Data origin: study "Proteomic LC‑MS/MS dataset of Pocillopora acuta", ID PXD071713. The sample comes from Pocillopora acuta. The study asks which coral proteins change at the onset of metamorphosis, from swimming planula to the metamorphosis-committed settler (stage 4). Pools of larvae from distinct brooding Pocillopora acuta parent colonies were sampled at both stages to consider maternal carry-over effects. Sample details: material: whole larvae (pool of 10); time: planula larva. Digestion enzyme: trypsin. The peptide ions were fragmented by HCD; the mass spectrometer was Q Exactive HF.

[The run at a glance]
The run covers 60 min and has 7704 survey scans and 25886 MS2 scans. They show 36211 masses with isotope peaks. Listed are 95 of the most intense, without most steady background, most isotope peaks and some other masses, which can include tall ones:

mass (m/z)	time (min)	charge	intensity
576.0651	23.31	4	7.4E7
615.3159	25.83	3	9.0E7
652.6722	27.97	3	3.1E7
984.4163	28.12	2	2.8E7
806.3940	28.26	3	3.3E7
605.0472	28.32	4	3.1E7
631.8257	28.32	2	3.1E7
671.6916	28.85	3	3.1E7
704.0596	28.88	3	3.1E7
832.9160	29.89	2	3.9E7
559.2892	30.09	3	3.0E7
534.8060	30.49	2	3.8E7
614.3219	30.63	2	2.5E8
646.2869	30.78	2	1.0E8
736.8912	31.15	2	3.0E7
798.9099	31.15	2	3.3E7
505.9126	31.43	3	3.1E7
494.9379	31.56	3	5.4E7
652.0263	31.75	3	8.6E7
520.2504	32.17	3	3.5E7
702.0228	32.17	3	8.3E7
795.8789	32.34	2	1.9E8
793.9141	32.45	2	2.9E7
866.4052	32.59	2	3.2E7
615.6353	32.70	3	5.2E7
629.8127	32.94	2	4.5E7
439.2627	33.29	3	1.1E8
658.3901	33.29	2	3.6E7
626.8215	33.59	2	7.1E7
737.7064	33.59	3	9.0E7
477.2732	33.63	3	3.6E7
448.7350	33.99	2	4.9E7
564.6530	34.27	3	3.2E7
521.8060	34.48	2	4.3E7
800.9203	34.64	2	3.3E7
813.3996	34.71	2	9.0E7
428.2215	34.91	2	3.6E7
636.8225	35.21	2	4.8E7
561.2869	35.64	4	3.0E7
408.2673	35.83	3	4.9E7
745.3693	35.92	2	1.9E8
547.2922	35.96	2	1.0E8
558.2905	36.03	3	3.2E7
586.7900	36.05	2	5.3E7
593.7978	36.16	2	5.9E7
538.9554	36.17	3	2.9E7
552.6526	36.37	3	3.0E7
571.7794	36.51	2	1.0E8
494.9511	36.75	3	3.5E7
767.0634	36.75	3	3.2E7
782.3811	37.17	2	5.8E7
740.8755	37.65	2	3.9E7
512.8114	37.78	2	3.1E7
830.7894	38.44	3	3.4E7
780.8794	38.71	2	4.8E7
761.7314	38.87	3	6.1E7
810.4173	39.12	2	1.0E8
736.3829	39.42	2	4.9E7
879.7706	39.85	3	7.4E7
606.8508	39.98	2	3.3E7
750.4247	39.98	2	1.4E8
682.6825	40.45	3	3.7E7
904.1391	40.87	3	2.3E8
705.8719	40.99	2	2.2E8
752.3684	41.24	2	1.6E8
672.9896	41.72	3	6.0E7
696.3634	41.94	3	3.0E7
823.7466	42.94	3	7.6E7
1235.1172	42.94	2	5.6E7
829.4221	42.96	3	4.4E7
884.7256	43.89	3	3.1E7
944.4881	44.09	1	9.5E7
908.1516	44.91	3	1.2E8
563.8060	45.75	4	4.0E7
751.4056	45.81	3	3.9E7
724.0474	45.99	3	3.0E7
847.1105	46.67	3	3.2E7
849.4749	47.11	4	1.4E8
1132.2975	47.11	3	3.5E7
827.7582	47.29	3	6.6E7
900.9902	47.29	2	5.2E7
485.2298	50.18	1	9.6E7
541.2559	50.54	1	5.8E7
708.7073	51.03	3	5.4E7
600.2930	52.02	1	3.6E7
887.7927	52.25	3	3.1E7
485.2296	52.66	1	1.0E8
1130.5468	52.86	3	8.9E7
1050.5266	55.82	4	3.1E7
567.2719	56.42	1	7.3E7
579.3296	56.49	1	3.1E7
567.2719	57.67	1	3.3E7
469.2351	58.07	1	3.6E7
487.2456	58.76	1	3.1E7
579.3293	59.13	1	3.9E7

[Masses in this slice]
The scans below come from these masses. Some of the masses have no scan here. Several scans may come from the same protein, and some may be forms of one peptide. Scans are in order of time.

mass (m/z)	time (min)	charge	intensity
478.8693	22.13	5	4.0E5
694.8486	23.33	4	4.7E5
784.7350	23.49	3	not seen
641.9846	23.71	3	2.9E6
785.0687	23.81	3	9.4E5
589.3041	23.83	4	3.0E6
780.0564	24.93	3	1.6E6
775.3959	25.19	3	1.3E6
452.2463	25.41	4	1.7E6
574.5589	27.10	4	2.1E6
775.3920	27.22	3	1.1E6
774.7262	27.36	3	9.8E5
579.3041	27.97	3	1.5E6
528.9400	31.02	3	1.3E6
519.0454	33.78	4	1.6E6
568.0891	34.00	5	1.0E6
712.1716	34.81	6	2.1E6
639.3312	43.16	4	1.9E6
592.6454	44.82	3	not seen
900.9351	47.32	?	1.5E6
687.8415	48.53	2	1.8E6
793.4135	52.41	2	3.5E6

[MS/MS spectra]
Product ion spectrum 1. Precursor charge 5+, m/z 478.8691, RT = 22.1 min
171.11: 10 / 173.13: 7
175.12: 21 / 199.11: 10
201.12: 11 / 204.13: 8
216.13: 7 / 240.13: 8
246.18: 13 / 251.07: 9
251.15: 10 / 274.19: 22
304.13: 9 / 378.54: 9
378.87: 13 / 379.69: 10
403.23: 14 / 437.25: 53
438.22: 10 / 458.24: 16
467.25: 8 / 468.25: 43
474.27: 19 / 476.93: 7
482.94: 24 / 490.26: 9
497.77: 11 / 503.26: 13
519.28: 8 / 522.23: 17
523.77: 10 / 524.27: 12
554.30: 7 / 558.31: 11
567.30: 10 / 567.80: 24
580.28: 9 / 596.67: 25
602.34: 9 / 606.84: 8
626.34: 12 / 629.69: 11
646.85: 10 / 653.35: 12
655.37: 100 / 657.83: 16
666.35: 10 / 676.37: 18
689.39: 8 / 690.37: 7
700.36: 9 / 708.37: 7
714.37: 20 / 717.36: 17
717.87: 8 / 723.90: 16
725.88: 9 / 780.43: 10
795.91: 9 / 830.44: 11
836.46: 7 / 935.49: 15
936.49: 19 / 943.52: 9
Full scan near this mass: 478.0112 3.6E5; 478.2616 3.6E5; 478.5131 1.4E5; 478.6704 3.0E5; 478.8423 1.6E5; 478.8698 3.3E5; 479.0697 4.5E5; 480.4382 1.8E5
Annotated peaks: 175.12 = y1 | 274.19 = y2 | 403.23 = y3 | 474.27 = y4 | 689.39 = y6 | 606.84 = y11^2 | 655.37 = y12^2 | 437.25 = y12^3 | 723.90 = y13^2 | 482.94 = y13^3 | 780.43 = y14^2 | 629.69 = y17^3 | 503.26 = b4 | 717.36 = b6 | 830.44 = b7 | 943.52 = b8 | 596.67 = b16^3 | 646.85 = y12-NH3^2 | 240.13 = b2-NH3 | 216.13 = int SK | 251.15 = int LH
Putative peptide: KQM[+15.9949]VVDILHPGRPNVSKAEVR as its M+1 isotope - confident, 99%
From: 40S ribosomal protein S24 (pdam_00007948, A0A3M6UFV7, Pocillopora damicornis)

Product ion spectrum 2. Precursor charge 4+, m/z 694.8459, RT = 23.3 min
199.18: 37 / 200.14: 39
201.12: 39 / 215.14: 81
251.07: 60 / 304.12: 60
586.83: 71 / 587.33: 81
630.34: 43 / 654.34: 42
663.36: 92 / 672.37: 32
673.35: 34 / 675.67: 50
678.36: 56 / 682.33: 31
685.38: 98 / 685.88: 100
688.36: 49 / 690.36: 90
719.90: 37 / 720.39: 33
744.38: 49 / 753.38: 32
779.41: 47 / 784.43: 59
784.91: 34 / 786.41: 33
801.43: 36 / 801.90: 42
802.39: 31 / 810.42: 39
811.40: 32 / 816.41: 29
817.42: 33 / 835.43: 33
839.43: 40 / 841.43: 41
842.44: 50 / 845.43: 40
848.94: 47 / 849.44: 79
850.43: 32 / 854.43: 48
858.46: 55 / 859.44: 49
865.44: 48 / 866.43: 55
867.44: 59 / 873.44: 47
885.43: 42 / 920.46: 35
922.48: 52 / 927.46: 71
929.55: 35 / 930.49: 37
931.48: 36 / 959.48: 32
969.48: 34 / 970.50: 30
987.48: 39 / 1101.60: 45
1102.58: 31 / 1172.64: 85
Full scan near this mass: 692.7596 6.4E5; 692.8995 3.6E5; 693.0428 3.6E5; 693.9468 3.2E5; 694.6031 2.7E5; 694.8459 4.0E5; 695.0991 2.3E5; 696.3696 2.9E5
Annotated peaks: no ion series assigned
Putative peptide: not identified

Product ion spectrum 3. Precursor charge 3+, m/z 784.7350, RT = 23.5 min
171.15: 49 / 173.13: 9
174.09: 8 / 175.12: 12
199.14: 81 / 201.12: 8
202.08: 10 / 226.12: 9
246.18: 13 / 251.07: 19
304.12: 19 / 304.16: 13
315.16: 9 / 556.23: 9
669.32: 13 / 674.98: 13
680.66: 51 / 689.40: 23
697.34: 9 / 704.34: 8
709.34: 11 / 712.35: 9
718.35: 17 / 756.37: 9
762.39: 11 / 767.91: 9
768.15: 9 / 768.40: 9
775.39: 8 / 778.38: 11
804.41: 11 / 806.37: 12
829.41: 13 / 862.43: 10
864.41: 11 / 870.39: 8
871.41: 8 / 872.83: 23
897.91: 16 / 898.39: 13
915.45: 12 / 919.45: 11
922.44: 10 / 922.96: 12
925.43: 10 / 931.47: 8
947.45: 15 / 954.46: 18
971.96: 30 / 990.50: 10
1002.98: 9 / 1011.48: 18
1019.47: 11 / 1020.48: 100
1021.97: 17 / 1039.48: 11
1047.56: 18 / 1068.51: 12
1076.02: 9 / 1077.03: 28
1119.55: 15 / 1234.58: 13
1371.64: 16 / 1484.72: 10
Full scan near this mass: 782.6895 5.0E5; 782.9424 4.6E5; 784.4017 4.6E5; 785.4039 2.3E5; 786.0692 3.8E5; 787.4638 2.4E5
Annotated peaks: 246.18 = y2 | 689.40 = y6 | 804.41 = y7 | 990.50 = y9 | 1119.55 = y10 | 1234.58 = y11 | 1371.64 = y12 | 1484.72 = y13 | 864.41 = y15^2 | 971.96 = y17^2 | 1020.48 = y18^2 | 680.66 = y18^3 | 1077.03 = y19^2 | 718.35 = y19^3 | 199.14 = b2 | 919.45 = y16-H2O^2 | 1011.48 = y18-H2O^2 | 1068.51 = y19-NH3^2 | 171.15 = a2 | 556.23 = int PSQQD | 669.32 = int PSQQDI
Putative peptide: VVLPSQQDIHDESVDSRAEVK as its M+1 isotope - confident, 99%
From: Uncharacterized protein (pdam_00022020, A0A3M6TEY5, Pocillopora damicornis)

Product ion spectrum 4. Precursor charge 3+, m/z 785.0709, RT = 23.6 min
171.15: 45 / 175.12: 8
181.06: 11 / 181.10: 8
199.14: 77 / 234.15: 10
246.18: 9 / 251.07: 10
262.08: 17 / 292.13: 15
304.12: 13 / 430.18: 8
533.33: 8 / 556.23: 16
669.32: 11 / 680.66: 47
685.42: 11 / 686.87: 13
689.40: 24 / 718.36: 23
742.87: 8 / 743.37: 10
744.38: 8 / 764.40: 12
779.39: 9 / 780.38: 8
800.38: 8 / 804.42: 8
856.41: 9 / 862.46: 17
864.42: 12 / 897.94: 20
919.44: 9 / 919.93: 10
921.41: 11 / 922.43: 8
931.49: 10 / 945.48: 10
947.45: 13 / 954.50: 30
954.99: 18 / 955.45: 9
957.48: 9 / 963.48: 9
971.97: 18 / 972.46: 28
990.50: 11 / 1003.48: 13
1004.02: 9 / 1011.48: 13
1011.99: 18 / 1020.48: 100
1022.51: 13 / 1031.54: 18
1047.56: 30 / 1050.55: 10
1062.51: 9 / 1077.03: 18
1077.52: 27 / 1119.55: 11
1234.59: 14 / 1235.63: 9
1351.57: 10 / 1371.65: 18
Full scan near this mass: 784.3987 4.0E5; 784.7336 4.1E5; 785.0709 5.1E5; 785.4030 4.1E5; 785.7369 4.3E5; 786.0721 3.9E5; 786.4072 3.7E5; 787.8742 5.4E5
Annotated peaks: 246.18 = y2 | 689.40 = y6 | 804.42 = y7 | 990.50 = y9 | 1119.55 = y10 | 1234.59 = y11 | 1371.65 = y12 | 742.87 = y13^2 | 800.38 = y14^2 | 864.42 = y15^2 | 971.97 = y17^2 | 1020.48 = y18^2 | 680.66 = y18^3 | 1077.03 = y19^2 | 718.36 = y19^3 | 199.14 = b2 | 919.44 = y16-H2O^2 | 919.93 = y16-NH3^2 | 1011.48 = y18-H2O^2 | 1011.99 = y18-NH3^2 | 171.15 = a2 | 556.23 = int PSQQD | 669.32 = int PSQQDI | 743.37 = y13^2 13C | 972.46 = y17^2 13C | 1077.52 = y19^2 13C
Putative peptide: VVLPSQQDIHDESVDSRAEVK as its M+2 isotope - confident, 99%
From: Uncharacterized protein (pdam_00022020, A0A3M6TEY5, Pocillopora damicornis)

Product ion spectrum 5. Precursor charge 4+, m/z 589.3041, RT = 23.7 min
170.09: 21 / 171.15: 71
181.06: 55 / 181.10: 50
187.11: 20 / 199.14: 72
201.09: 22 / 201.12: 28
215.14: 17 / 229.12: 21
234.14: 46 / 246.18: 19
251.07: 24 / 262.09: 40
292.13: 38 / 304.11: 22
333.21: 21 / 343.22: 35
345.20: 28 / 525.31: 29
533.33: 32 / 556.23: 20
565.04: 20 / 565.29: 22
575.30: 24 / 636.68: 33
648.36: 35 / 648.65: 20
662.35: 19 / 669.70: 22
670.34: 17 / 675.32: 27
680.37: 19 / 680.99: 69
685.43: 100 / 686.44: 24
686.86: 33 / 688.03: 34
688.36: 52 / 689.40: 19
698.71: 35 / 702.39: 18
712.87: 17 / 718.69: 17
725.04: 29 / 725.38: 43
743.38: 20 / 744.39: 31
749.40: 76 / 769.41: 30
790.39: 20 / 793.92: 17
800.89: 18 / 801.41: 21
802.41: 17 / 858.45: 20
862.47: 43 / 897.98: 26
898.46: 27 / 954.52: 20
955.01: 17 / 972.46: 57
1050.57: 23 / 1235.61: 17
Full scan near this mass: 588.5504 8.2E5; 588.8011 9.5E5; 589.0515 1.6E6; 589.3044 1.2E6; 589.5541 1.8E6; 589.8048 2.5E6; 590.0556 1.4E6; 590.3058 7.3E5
Annotated peaks: 246.18 = y2 | 689.40 = y6 | 345.20 = y6^2 | 199.14 = b2 | 171.15 = a2
Putative peptide: VVLPSQQDIHDESVDSRAEVK as its M+3 isotope - possible, 45%; alternatively anything else - possible, 55%
From: Uncharacterized protein (pdam_00022020, A0A3M6TEY5, Pocillopora damicornis), if the peptide is right

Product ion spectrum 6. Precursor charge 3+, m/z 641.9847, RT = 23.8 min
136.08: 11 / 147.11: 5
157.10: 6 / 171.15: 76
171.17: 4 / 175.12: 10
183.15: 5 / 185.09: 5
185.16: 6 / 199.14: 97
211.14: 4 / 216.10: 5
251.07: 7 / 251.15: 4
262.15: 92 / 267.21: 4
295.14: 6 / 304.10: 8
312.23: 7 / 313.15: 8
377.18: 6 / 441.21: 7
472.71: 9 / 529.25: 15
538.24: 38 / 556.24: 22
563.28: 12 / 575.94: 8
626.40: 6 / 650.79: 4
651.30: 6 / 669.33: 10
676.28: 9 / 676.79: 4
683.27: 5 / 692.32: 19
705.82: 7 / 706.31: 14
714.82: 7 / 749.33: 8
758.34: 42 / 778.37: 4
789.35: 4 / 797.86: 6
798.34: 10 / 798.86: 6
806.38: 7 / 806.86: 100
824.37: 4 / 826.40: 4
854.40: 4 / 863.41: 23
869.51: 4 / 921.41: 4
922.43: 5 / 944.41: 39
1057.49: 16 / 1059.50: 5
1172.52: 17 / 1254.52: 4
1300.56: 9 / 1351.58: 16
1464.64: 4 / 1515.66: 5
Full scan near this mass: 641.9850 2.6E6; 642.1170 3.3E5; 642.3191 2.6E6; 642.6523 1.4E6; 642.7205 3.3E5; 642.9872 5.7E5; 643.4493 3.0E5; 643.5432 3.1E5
Annotated peaks: 175.12 = y1 | 262.15 = y2 | 377.18 = y3 | 563.28 = y5 | 692.32 = y6 | 944.41 = y8 | 472.71 = y8^2 | 1057.49 = y9 | 529.25 = y9^2 | 1172.52 = y10 | 650.79 = y11^2 | 714.82 = y12^2 | 1515.66 = y13 | 758.34 = y13^2 | 806.86 = y14^2 | 538.24 = y14^3 | 863.41 = y15^2 | 575.94 = y15^3 | 199.14 = b2 | 312.23 = b3 | 705.82 = y12-H2O^2 | 706.31 = y12-NH3^2 | 749.33 = y13-H2O^2 | 797.86 = y14-H2O^2 | 798.34 = y14-NH3^2 | 854.40 = y15-H2O^2 | 171.15 = a2 | 157.10 = int PS-CO | 183.15 = int LP-CO | 185.09 = int PS | 211.14 = int LP | 216.10 = int SQ | 251.15 = int IH | 295.14 = int PSQ-H2O | 313.15 = int PSQ | 441.21 = int PSQQ | 556.24 = int PSQQD
Putative peptide: VVLPSQQDIHDESVDSR - confident, 99%
From: Uncharacterized protein (pdam_00022020, A0A3M6TEY5, Pocillopora damicornis)

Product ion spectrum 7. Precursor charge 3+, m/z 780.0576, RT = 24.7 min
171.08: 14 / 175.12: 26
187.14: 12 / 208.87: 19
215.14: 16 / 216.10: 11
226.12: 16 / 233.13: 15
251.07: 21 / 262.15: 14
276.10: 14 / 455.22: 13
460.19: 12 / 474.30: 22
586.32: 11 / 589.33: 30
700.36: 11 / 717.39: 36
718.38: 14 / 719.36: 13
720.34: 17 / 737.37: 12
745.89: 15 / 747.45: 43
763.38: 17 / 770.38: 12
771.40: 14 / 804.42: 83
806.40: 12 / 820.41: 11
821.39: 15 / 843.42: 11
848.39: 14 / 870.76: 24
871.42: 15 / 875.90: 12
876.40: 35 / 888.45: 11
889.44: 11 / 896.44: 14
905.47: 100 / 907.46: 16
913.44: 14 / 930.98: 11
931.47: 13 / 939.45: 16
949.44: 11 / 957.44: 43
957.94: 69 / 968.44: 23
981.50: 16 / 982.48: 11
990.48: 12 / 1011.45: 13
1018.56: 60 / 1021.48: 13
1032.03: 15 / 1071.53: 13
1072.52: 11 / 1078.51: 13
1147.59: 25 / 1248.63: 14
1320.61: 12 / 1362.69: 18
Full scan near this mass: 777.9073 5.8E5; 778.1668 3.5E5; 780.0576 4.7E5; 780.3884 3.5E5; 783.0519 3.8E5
Annotated peaks: 175.12 = y1 | 262.15 = y2 | 474.30 = y4 | 589.33 = y5 | 717.39 = y6 | 804.42 = y7 | 905.47 = y8 | 1018.56 = y9 | 1147.59 = y10 | 1248.63 = y11 | 1362.69 = y12 | 745.89 = y13^2 | 930.98 = y16^2 | 981.50 = y17^2 | 1032.03 = y18^2 | 276.10 = b3 | 848.39 = b8 | 1320.61 = b12 | 700.36 = y6-NH3 | 888.45 = y8-NH3 | 737.37 = y13-NH3^2 | 460.19 = b5-H2O | 1072.52 = b10-H2O | 187.14 = int LT-CO | 215.14 = int LT | 216.10 = int NT
Putative peptide: GAM[+15.9949]TTEQIKNTELTSQDIVSR - confident, 99%
From: Alanine--tRNA ligase (PMEA_00028990, A0AAU9W3E5, Pocillopora meandrina)

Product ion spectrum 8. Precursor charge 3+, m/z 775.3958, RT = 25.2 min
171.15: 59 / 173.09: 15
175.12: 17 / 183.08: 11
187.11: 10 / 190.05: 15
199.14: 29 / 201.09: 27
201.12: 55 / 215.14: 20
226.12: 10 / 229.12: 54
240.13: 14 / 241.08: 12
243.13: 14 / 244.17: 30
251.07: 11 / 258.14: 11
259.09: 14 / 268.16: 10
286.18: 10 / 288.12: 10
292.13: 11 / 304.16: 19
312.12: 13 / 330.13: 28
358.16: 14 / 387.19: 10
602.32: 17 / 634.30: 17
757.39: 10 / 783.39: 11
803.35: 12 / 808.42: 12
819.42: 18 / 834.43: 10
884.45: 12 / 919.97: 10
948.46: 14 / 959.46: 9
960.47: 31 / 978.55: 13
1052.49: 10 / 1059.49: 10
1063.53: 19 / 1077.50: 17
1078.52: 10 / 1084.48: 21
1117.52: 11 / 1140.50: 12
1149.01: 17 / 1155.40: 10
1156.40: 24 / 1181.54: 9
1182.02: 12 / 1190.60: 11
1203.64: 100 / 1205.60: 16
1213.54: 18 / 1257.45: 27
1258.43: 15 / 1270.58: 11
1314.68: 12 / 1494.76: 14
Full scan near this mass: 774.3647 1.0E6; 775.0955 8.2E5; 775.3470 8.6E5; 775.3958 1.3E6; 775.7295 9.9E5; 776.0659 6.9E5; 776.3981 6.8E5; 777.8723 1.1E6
Annotated peaks: 244.17 = y2 | 187.11 = y3^2 | 808.42 = y7 | 1203.64 = y11 | 602.32 = y11^2 | 1494.76 = y13 | 783.39 = y14^2 | 884.45 = y16^2 | 919.97 = y17^2 | 1063.53 = y20^2 | 199.14 = b2 | 286.18 = b3 | 1314.68 = y12-NH3 | 268.16 = b3-H2O | 171.15 = a2 | 240.13 = int VSA-H2O | 258.14 = int VSA | 288.12 = int SAE | 387.19 = int VSAE
Putative peptide: VVSAEATTAYQPQGLGKYSEPK - probable, 90%
From: Uncharacterized protein (pdam_00011997, A0A3M6UKU6, Pocillopora damicornis)

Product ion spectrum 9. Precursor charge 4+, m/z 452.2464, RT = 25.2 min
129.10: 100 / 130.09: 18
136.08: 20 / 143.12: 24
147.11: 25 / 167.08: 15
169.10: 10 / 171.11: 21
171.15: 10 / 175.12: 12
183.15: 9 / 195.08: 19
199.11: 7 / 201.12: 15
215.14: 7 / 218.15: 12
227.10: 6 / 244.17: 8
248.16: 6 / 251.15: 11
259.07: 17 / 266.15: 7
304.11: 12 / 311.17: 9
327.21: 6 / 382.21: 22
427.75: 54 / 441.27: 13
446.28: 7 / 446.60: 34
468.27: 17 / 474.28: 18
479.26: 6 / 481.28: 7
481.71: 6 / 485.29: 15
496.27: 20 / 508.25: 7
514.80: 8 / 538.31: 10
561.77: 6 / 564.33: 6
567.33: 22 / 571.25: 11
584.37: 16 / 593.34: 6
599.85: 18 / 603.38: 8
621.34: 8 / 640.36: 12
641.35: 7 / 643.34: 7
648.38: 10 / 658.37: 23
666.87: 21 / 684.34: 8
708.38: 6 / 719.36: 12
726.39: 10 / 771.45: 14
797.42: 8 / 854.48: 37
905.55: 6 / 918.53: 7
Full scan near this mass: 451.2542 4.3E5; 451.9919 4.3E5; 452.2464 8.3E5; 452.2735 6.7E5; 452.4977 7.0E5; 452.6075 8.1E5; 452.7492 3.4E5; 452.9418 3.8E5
Annotated peaks: 147.11 = y1 | 854.48 = y8 | 427.75 = y8^2 | 496.27 = y9^2 | 666.87 = y12^2 | 129.10 = y1-H2O | 130.09 = y1-NH3 | 259.07 = b2-NH3 | 311.17 = b3-CH4SO | 571.25 = b5-H2O | 684.34 = b6-H2O | 797.42 = b7-H2O | 441.27 = int VDIL | 479.26 = int DILH | 621.34 = int PGRPNV
Putative peptide: QM[+15.9949]VVDILHPGRPNVSK - probable, 90%
From: 40S ribosomal protein S24 (pdam_00007948, A0A3M6UFV7, Pocillopora damicornis)

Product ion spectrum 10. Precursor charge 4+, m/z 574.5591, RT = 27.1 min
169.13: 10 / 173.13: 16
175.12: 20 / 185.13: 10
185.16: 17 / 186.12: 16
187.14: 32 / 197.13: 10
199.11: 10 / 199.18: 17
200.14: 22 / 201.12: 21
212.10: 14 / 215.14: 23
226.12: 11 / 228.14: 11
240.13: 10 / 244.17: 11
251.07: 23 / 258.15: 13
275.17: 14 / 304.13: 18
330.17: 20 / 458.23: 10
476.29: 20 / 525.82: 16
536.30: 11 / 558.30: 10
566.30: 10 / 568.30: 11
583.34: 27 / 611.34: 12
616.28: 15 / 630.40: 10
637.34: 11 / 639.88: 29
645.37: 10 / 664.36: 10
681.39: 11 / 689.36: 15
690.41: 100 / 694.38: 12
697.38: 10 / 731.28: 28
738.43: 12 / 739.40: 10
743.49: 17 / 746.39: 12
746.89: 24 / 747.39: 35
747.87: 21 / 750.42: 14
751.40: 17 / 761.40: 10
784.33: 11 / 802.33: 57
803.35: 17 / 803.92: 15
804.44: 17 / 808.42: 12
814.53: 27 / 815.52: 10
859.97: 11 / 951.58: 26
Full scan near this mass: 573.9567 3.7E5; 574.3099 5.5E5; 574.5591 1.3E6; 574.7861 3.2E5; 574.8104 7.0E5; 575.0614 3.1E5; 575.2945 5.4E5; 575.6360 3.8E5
Annotated peaks: 275.17 = y2 | 630.40 = y5 | 743.49 = y6 | 814.53 = y7 | 951.58 = y8 | 476.29 = y8^2 | 525.82 = y9^2 | 583.34 = y10^2 | 639.88 = y11^2 | 690.41 = y12^2 | 746.39 = y21^3 | 186.12 = b2 | 616.28 = b7 | 731.28 = b8 | 802.33 = b9 | 258.15 = y2-NH3 | 681.39 = y12-H2O^2 | 738.43 = y13-NH3^2 | 226.12 = b3-NH3 | 784.33 = b9-H2O | 185.13 = int AI | 187.14 = int IT-CO | 197.13 = int IT-H2O | 200.14 = int IN-CO | 215.14 = int IT | 228.14 = int IN | 330.17 = int TLD
Putative peptide: GKGSGNDDAITLDVHAINKLQK as its M+1 isotope - confident, 99%
From: Alanine--tRNA ligase (PMEA_00028990, A0AAU9W3E5, Pocillopora meandrina)

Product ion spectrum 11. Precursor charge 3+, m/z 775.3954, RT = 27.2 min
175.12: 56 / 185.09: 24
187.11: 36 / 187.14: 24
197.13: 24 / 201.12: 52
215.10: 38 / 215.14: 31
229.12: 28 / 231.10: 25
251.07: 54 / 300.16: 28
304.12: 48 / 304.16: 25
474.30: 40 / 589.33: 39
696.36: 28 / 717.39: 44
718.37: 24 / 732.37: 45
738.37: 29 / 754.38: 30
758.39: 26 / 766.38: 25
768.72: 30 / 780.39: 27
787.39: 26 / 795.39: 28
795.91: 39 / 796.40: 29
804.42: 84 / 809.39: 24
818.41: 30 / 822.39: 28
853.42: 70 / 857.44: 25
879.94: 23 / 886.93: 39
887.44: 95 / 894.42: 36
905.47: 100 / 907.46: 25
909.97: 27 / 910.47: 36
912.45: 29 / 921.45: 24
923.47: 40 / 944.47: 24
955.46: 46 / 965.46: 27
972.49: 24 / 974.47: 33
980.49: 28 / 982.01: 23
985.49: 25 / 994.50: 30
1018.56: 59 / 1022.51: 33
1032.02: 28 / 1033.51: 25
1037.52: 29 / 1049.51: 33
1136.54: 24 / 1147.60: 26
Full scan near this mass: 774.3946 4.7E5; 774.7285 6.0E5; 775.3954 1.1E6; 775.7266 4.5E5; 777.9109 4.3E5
Annotated peaks: 175.12 = y1 | 474.30 = y4 | 589.33 = y5 | 717.39 = y6 | 804.42 = y7 | 905.47 = y8 | 1018.56 = y9 | 1147.60 = y10 | 787.39 = y7-NH3 | 1022.51 = b19-NH3^2 | 768.72 = prec-H2O^3
Putative peptide: GAMTTEQIKNTELTSQDIVSR as its M+2 isotope - probable, 85%; alternatively anything else - unlikely, 15%
From: Alanine--tRNA ligase (PMEA_00028990, A0AAU9W3E5, Pocillopora meandrina)

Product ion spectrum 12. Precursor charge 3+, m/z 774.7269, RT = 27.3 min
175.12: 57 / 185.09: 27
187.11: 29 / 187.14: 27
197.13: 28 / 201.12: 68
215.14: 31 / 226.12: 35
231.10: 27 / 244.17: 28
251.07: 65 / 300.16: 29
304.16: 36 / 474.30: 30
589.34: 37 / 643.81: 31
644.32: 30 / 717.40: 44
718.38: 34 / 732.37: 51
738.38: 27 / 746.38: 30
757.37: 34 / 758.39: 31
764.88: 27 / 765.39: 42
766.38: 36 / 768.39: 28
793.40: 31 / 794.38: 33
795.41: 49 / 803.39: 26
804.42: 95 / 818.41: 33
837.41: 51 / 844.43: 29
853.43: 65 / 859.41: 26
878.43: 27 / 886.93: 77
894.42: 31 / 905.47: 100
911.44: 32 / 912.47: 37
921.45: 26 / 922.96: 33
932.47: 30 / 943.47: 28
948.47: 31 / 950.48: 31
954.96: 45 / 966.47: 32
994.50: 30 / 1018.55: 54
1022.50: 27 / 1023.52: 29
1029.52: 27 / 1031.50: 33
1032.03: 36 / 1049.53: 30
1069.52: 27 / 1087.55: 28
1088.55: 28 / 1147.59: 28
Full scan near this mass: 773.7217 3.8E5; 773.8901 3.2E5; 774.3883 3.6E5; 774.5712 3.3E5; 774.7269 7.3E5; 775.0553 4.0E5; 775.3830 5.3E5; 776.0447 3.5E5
Compared with scan 7, this peptide measures about 15.99 Da lighter. The peaks in common include that scan's y4, y5, y6, y7, y8, y9, y10 and y18^2.
Annotated peaks: 175.12 = y1 | 474.30 = y4 | 589.34 = y5 | 717.40 = y6 | 804.42 = y7 | 905.47 = y8 | 1018.55 = y9 | 1147.59 = y10 | 1032.03 = y18^2 | 803.39 = b15^2 | 1023.52 = y18-NH3^2 | 1088.55 = y19-H2O^2 | 943.47 = b9-NH3 | 643.81 = b12-H2O^2 | 794.38 = b15-H2O^2 | 1022.50 = b19-NH3^2
Putative peptide: GAMTTEQIKNTELTSQDIVSR - probable, 90%
From: Alanine--tRNA ligase (PMEA_00028990, A0AAU9W3E5, Pocillopora meandrina)

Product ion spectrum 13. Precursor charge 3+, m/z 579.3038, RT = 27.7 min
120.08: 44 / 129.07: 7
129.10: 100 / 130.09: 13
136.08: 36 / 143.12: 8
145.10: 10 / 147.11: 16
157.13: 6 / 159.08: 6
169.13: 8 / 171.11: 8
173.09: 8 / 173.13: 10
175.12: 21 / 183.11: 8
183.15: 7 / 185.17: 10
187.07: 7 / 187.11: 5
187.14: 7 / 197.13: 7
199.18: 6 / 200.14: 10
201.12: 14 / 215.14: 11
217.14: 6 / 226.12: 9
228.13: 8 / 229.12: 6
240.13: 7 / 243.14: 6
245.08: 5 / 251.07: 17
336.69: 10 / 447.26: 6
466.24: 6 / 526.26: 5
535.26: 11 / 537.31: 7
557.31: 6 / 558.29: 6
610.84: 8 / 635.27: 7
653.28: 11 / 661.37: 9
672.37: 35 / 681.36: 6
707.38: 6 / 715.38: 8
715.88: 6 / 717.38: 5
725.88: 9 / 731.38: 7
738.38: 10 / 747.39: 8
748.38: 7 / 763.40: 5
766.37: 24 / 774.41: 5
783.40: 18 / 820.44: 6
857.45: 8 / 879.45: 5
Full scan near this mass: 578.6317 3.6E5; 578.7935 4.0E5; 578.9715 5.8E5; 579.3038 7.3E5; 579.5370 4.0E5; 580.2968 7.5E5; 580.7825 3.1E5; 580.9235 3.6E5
Annotated peaks: 147.11 = y1 | 774.41 = y6 | 783.40 = y14^2 | 171.11 = b2 | 129.10 = y1-H2O | 130.09 = y1-NH3 | 228.13 = b5-H2O^2 | 143.12 = a2 | 120.08 = Imm-F
Putative peptide: AVKSSTSGPFNQEKQK - possible, 40%; alternatively QVIPLNPPAECKPGDR as its M+2 isotope - unlikely, 10%; alternatively QVIPLN[+0.9840]PPAECKPGDR as its M+1 isotope - unlikely, 5%; alternatively anything else - possible, 45%

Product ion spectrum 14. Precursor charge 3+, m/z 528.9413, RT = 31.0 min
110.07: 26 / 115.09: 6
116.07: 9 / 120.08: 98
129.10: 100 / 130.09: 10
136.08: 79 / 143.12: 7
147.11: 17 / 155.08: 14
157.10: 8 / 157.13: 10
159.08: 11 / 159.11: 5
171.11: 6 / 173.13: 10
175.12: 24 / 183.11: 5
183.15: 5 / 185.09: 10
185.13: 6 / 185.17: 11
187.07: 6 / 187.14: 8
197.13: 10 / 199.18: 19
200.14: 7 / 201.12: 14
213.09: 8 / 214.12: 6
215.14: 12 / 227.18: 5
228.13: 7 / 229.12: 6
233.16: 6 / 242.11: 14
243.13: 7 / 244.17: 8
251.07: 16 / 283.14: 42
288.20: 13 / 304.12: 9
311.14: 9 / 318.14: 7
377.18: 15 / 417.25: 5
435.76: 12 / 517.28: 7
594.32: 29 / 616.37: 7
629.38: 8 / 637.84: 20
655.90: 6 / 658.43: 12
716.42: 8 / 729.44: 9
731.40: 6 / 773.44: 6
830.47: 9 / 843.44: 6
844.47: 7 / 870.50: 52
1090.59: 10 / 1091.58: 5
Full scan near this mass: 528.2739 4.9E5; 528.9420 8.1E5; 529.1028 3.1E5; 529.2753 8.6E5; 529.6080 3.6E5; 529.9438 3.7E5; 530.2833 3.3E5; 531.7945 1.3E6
Annotated peaks: 175.12 = y1 | 417.25 = y3 | 658.43 = y5 | 870.50 = y7 | 435.76 = y7^2 | 517.28 = y8^2 | 1090.59 = y9 | 594.32 = y10^2 | 637.84 = y11^2 | 311.14 = b2 | 283.14 = a2 | 155.08 = int PG | 157.10 = int SP-CO | 185.09 = int SP | 199.18 = int LL-CO | 213.09 = int PD | 215.14 = int LE-CO | 227.18 = int LL | 242.11 = int SPG | 243.13 = int LE | 318.14 = int PGY | 120.08 = Imm-F | 136.08 = Imm-Y
Putative peptide: FYSPGYPDKLLER - confident, 98%
From: Sperm-associated antigen 6 (PMEA_00012622, A0AAU9WWI5, Pocillopora meandrina)

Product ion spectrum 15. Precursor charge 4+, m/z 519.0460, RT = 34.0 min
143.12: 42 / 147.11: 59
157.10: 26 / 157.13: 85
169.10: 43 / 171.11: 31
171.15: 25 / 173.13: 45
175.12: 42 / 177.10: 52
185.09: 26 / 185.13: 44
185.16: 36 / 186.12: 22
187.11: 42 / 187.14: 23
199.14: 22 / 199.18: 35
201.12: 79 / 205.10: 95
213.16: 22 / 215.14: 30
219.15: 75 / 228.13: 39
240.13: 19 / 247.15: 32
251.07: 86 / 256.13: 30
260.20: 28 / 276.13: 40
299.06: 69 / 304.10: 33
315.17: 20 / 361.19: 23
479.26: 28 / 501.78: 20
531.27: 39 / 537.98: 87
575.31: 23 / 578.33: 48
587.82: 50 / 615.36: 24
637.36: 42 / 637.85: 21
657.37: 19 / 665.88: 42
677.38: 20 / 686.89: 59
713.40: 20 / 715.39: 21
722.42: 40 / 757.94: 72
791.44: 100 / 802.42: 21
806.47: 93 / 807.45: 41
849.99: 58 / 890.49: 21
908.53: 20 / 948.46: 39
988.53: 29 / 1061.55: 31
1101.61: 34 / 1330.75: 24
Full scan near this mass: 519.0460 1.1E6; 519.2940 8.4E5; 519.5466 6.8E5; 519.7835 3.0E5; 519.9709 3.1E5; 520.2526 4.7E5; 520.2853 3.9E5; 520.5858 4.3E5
Annotated peaks: 147.11 = y1 | 260.20 = y2 | 187.14 = y3^2 | 988.53 = y8 | 1101.61 = y9 | 615.36 = y10^2 | 1330.75 = y11 | 665.88 = y11^2 | 722.42 = y12^2 | 757.94 = y13^2 | 806.47 = y14^2 | 537.98 = y14^3 | 849.99 = y15^2 | 205.10 = b2 | 276.13 = b3 | 657.37 = y11-NH3^2 | 177.10 = a2 | 228.13 = int GAV | 256.13 = int SPA | 315.17 = int GAVS
Putative peptide: FGAVSPAITKLEENDKLLK - confident, 99%
From: SAP domain-containing protein (PMEA_00012694, A0AAU9WUL2, Pocillopora meandrina)

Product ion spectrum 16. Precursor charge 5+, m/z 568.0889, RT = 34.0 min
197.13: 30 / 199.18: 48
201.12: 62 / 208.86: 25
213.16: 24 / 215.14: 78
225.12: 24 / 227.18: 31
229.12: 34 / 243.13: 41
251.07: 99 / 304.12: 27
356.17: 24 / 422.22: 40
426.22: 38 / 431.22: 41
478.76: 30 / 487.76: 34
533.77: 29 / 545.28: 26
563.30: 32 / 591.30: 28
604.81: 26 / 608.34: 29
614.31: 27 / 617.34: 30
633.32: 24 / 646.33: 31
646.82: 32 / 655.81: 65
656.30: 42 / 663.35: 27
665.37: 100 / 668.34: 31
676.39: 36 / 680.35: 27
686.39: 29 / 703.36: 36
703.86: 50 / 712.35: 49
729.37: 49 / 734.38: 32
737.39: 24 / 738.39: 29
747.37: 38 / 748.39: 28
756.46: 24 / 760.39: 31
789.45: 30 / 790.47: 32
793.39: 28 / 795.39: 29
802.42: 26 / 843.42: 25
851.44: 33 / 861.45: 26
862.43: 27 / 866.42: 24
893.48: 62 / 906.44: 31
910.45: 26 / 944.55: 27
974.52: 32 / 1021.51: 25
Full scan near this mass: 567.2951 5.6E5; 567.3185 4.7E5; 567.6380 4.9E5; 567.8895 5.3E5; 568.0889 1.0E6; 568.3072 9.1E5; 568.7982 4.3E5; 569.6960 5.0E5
Annotated peaks: 737.39 = y6 | 866.42 = y7 | 533.77 = y9^2 | 591.30 = y10^2 | 655.81 = y11^2 | 712.35 = y12^2 | 356.17 = b3 | 760.39 = b7 | 431.22 = b8^2 | 974.52 = b9 | 487.76 = b9^2 | 604.81 = b11^2 | 680.35 = y12-CH4SO^2 | 703.36 = y12-H2O^2 | 843.42 = b8-H2O | 422.22 = b8-H2O^2 | 478.76 = b9-H2O^2 | 646.33 = b12-H2O^2 | 703.86 = y12-H2O^2 13C | 738.39 = y6 13C
Putative peptide: AFHPAHVTIYATTLEDLSEKDIM[+15.9949]SK as its M+3 isotope - probable, 90%
From: Coactosin-like protein (pdam_00023322, A0A3M6T500, Pocillopora damicornis)

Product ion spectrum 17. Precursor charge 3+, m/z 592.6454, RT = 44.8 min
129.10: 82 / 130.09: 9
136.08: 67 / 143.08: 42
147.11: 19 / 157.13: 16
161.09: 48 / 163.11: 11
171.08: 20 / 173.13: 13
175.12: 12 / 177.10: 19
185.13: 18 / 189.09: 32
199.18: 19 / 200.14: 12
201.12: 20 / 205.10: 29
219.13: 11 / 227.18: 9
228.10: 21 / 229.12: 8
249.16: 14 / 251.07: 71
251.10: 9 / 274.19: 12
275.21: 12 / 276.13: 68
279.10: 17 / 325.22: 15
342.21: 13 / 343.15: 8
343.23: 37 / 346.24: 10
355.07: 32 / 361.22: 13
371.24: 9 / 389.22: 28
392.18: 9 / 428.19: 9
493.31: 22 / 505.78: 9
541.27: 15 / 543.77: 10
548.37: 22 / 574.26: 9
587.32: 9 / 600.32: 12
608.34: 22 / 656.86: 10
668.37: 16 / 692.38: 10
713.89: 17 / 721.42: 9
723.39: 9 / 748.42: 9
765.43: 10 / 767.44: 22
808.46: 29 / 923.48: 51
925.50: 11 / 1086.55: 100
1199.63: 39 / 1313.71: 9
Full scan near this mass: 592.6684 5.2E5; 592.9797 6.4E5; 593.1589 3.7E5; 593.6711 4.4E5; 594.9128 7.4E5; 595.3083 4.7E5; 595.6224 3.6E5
Annotated peaks: 147.11 = y1 | 275.21 = y2 | 346.24 = y3 | 493.31 = y4 | 608.34 = y5 | 721.42 = y6 | 808.46 = y7 | 923.48 = y8 | 1086.55 = y9 | 543.77 = y9^2 | 1199.63 = y10 | 600.32 = y10^2 | 656.86 = y11^2 | 692.38 = y12^2 | 189.09 = b2 | 129.10 = y1-H2O | 130.09 = y1-NH3 | 171.08 = b2-H2O | 228.10 = b3-H2O | 161.09 = a2 | 276.13 = int GFA | 389.22 = int GFAL | 392.18 = int IYD | 136.08 = Imm-Y
Putative peptide: STGFALIYDSLDFAKK - confident, 99%
From: 40S ribosomal protein S24 (pdam_00007948, A0A3M6UFV7, Pocillopora damicornis)

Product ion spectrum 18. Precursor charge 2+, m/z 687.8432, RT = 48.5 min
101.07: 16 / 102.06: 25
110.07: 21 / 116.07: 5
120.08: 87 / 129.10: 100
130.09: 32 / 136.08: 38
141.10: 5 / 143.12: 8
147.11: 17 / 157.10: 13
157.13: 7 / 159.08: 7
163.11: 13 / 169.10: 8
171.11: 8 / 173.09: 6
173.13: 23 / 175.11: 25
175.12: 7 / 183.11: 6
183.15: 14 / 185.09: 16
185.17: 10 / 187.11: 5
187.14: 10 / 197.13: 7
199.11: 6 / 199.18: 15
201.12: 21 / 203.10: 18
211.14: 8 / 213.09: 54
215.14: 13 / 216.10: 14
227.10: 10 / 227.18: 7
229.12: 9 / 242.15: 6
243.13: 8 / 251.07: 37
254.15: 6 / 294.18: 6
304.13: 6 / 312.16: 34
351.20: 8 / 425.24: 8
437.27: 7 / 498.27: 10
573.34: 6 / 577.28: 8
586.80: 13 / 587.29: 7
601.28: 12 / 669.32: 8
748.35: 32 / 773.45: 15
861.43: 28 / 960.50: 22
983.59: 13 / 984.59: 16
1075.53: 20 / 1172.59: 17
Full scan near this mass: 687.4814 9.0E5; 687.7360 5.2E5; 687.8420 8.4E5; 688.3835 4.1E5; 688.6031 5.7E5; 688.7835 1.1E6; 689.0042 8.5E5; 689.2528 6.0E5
Annotated peaks: 147.11 = y1 | 294.18 = y2 | 351.20 = y3 | 498.27 = y4 | 601.28 = y5 | 748.35 = y6 | 861.43 = y7 | 960.50 = y8 | 1075.53 = y9 | 1172.59 = y10 | 586.80 = y10^2 | 203.10 = b2 | 129.10 = y1-H2O | 130.09 = y1-NH3 | 185.09 = b2-H2O | 175.11 = a2 | 312.16 = int PDV | 425.24 = int PDVI | 120.08 = Imm-F
Putative peptide: TTPDVIFCFGFK - probable, 90%
From: 40S ribosomal protein S24 (pdam_00007948, A0A3M6UFV7, Pocillopora damicornis)

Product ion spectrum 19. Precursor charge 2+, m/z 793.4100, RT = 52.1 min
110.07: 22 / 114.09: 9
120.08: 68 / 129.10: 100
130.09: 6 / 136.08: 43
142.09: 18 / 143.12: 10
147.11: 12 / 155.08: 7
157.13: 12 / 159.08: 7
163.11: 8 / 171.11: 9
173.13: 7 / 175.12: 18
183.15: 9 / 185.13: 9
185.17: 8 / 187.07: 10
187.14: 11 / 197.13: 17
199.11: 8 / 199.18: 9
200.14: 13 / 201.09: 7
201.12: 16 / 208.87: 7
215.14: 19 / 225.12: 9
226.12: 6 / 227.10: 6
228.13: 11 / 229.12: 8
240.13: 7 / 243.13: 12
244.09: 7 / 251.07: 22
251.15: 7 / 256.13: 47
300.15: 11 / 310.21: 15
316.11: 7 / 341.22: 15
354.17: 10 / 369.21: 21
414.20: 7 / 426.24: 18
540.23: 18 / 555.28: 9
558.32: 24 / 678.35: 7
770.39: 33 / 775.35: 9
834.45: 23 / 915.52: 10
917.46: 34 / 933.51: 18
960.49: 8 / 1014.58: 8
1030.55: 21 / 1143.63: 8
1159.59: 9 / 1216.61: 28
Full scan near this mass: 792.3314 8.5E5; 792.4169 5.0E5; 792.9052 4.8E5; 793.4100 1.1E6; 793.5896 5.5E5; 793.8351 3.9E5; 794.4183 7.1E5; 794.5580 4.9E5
Annotated peaks: 175.12 = y1 | 678.35 = y5 | 834.45 = y7 | 933.51 = y8 | 225.12 = b2 | 354.17 = b3 | 540.23 = b5 | 915.52 = y8-H2O | 197.13 = a2 | 300.15 = int ADI | 316.11 = int EAD | 120.08 = Imm-F
Putative peptide: [-17.0265]-QLEADIVGVNEIFR - probable, 90%
From: t-SNARE coiled-coil homology domain-containing protein (pdam_00010477, A0A3M6V138, Pocillopora damicornis)

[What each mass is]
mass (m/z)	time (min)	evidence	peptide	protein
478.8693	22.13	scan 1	KQM[+15.9949]VVDILHPGRPNVSKAEVR as its M+1 isotope	40S ribosomal protein S24 (A0A3M6UFV7)
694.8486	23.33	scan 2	no label	-
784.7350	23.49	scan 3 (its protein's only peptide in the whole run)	VVLPSQQDIHDESVDSRAEVK as its M+1 isotope	Uncharacterized protein (A0A3M6TEY5) (rests on one peptide)
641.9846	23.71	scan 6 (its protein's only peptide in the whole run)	VVLPSQQDIHDESVDSR	Uncharacterized protein (A0A3M6TEY5) (rests on one peptide)
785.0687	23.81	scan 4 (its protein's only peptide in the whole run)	VVLPSQQDIHDESVDSRAEVK as its M+2 isotope	Uncharacterized protein (A0A3M6TEY5) (rests on one peptide)
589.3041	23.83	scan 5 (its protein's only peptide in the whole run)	VVLPSQQDIHDESVDSRAEVK as its M+3 isotope (only a guess)	Uncharacterized protein (A0A3M6TEY5), if the peptide is right (rests on one peptide)
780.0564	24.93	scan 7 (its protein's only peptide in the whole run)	GAM[+15.9949]TTEQIKNTELTSQDIVSR	Alanine--tRNA ligase (A0AAU9W3E5) (rests on one peptide)
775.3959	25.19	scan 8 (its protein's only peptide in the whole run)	VVSAEATTAYQPQGLGKYSEPK	Uncharacterized protein (A0A3M6UKU6) (rests on one peptide)
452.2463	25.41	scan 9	QM[+15.9949]VVDILHPGRPNVSK	40S ribosomal protein S24 (A0A3M6UFV7)
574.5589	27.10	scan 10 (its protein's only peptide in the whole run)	GKGSGNDDAITLDVHAINKLQK as its M+1 isotope	Alanine--tRNA ligase (A0AAU9W3E5) (rests on one peptide)
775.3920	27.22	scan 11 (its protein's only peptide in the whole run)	GAMTTEQIKNTELTSQDIVSR as its M+2 isotope	Alanine--tRNA ligase (A0AAU9W3E5) (rests on one peptide)
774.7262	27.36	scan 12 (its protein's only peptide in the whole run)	GAMTTEQIKNTELTSQDIVSR	Alanine--tRNA ligase (A0AAU9W3E5) (rests on one peptide)
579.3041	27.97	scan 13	AVKSSTSGPFNQEKQK (only a guess)	-
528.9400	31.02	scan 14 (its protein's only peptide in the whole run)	FYSPGYPDKLLER	Sperm-associated antigen 6 (A0AAU9WWI5) (rests on one peptide)
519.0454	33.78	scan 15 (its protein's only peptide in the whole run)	FGAVSPAITKLEENDKLLK	SAP domain-containing protein (A0AAU9WUL2) (rests on one peptide)
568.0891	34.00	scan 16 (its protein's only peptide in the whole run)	AFHPAHVTIYATTLEDLSEKDIM[+15.9949]SK as its M+3 isotope	Coactosin-like protein (A0A3M6T500) (rests on one peptide)
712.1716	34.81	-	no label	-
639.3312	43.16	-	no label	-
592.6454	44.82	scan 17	STGFALIYDSLDFAKK	40S ribosomal protein S24 (A0A3M6UFV7)
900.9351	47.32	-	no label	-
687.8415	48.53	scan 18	TTPDVIFCFGFK	40S ribosomal protein S24 (A0A3M6UFV7)
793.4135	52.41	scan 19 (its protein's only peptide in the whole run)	[-17.0265]-QLEADIVGVNEIFR	t-SNARE coiled-coil homology domain-containing protein (A0A3M6V138) (rests on one peptide)

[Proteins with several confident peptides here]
- Scans 1, 9, 17 and 18: 4 peptides of 40S ribosomal protein S24 (pdam_00007948, A0A3M6UFV7, Pocillopora damicornis). These scans cover residues 22-42, 51-62 and 70-85 of its 132 residues.
- Scans 3, 4 and 6: 2 peptides of Uncharacterized protein (pdam_00022020, A0A3M6TEY5, Pocillopora damicornis). These scans cover residues 78-98 of its 140 residues. Scan 5 may belong here too.
- Scans 7, 10, 11 and 12: 2 peptides of Alanine--tRNA ligase (PMEA_00028990, A0AAU9W3E5, Pocillopora meandrina). These scans cover residues 486-507 and 672-692 of its 1015 residues.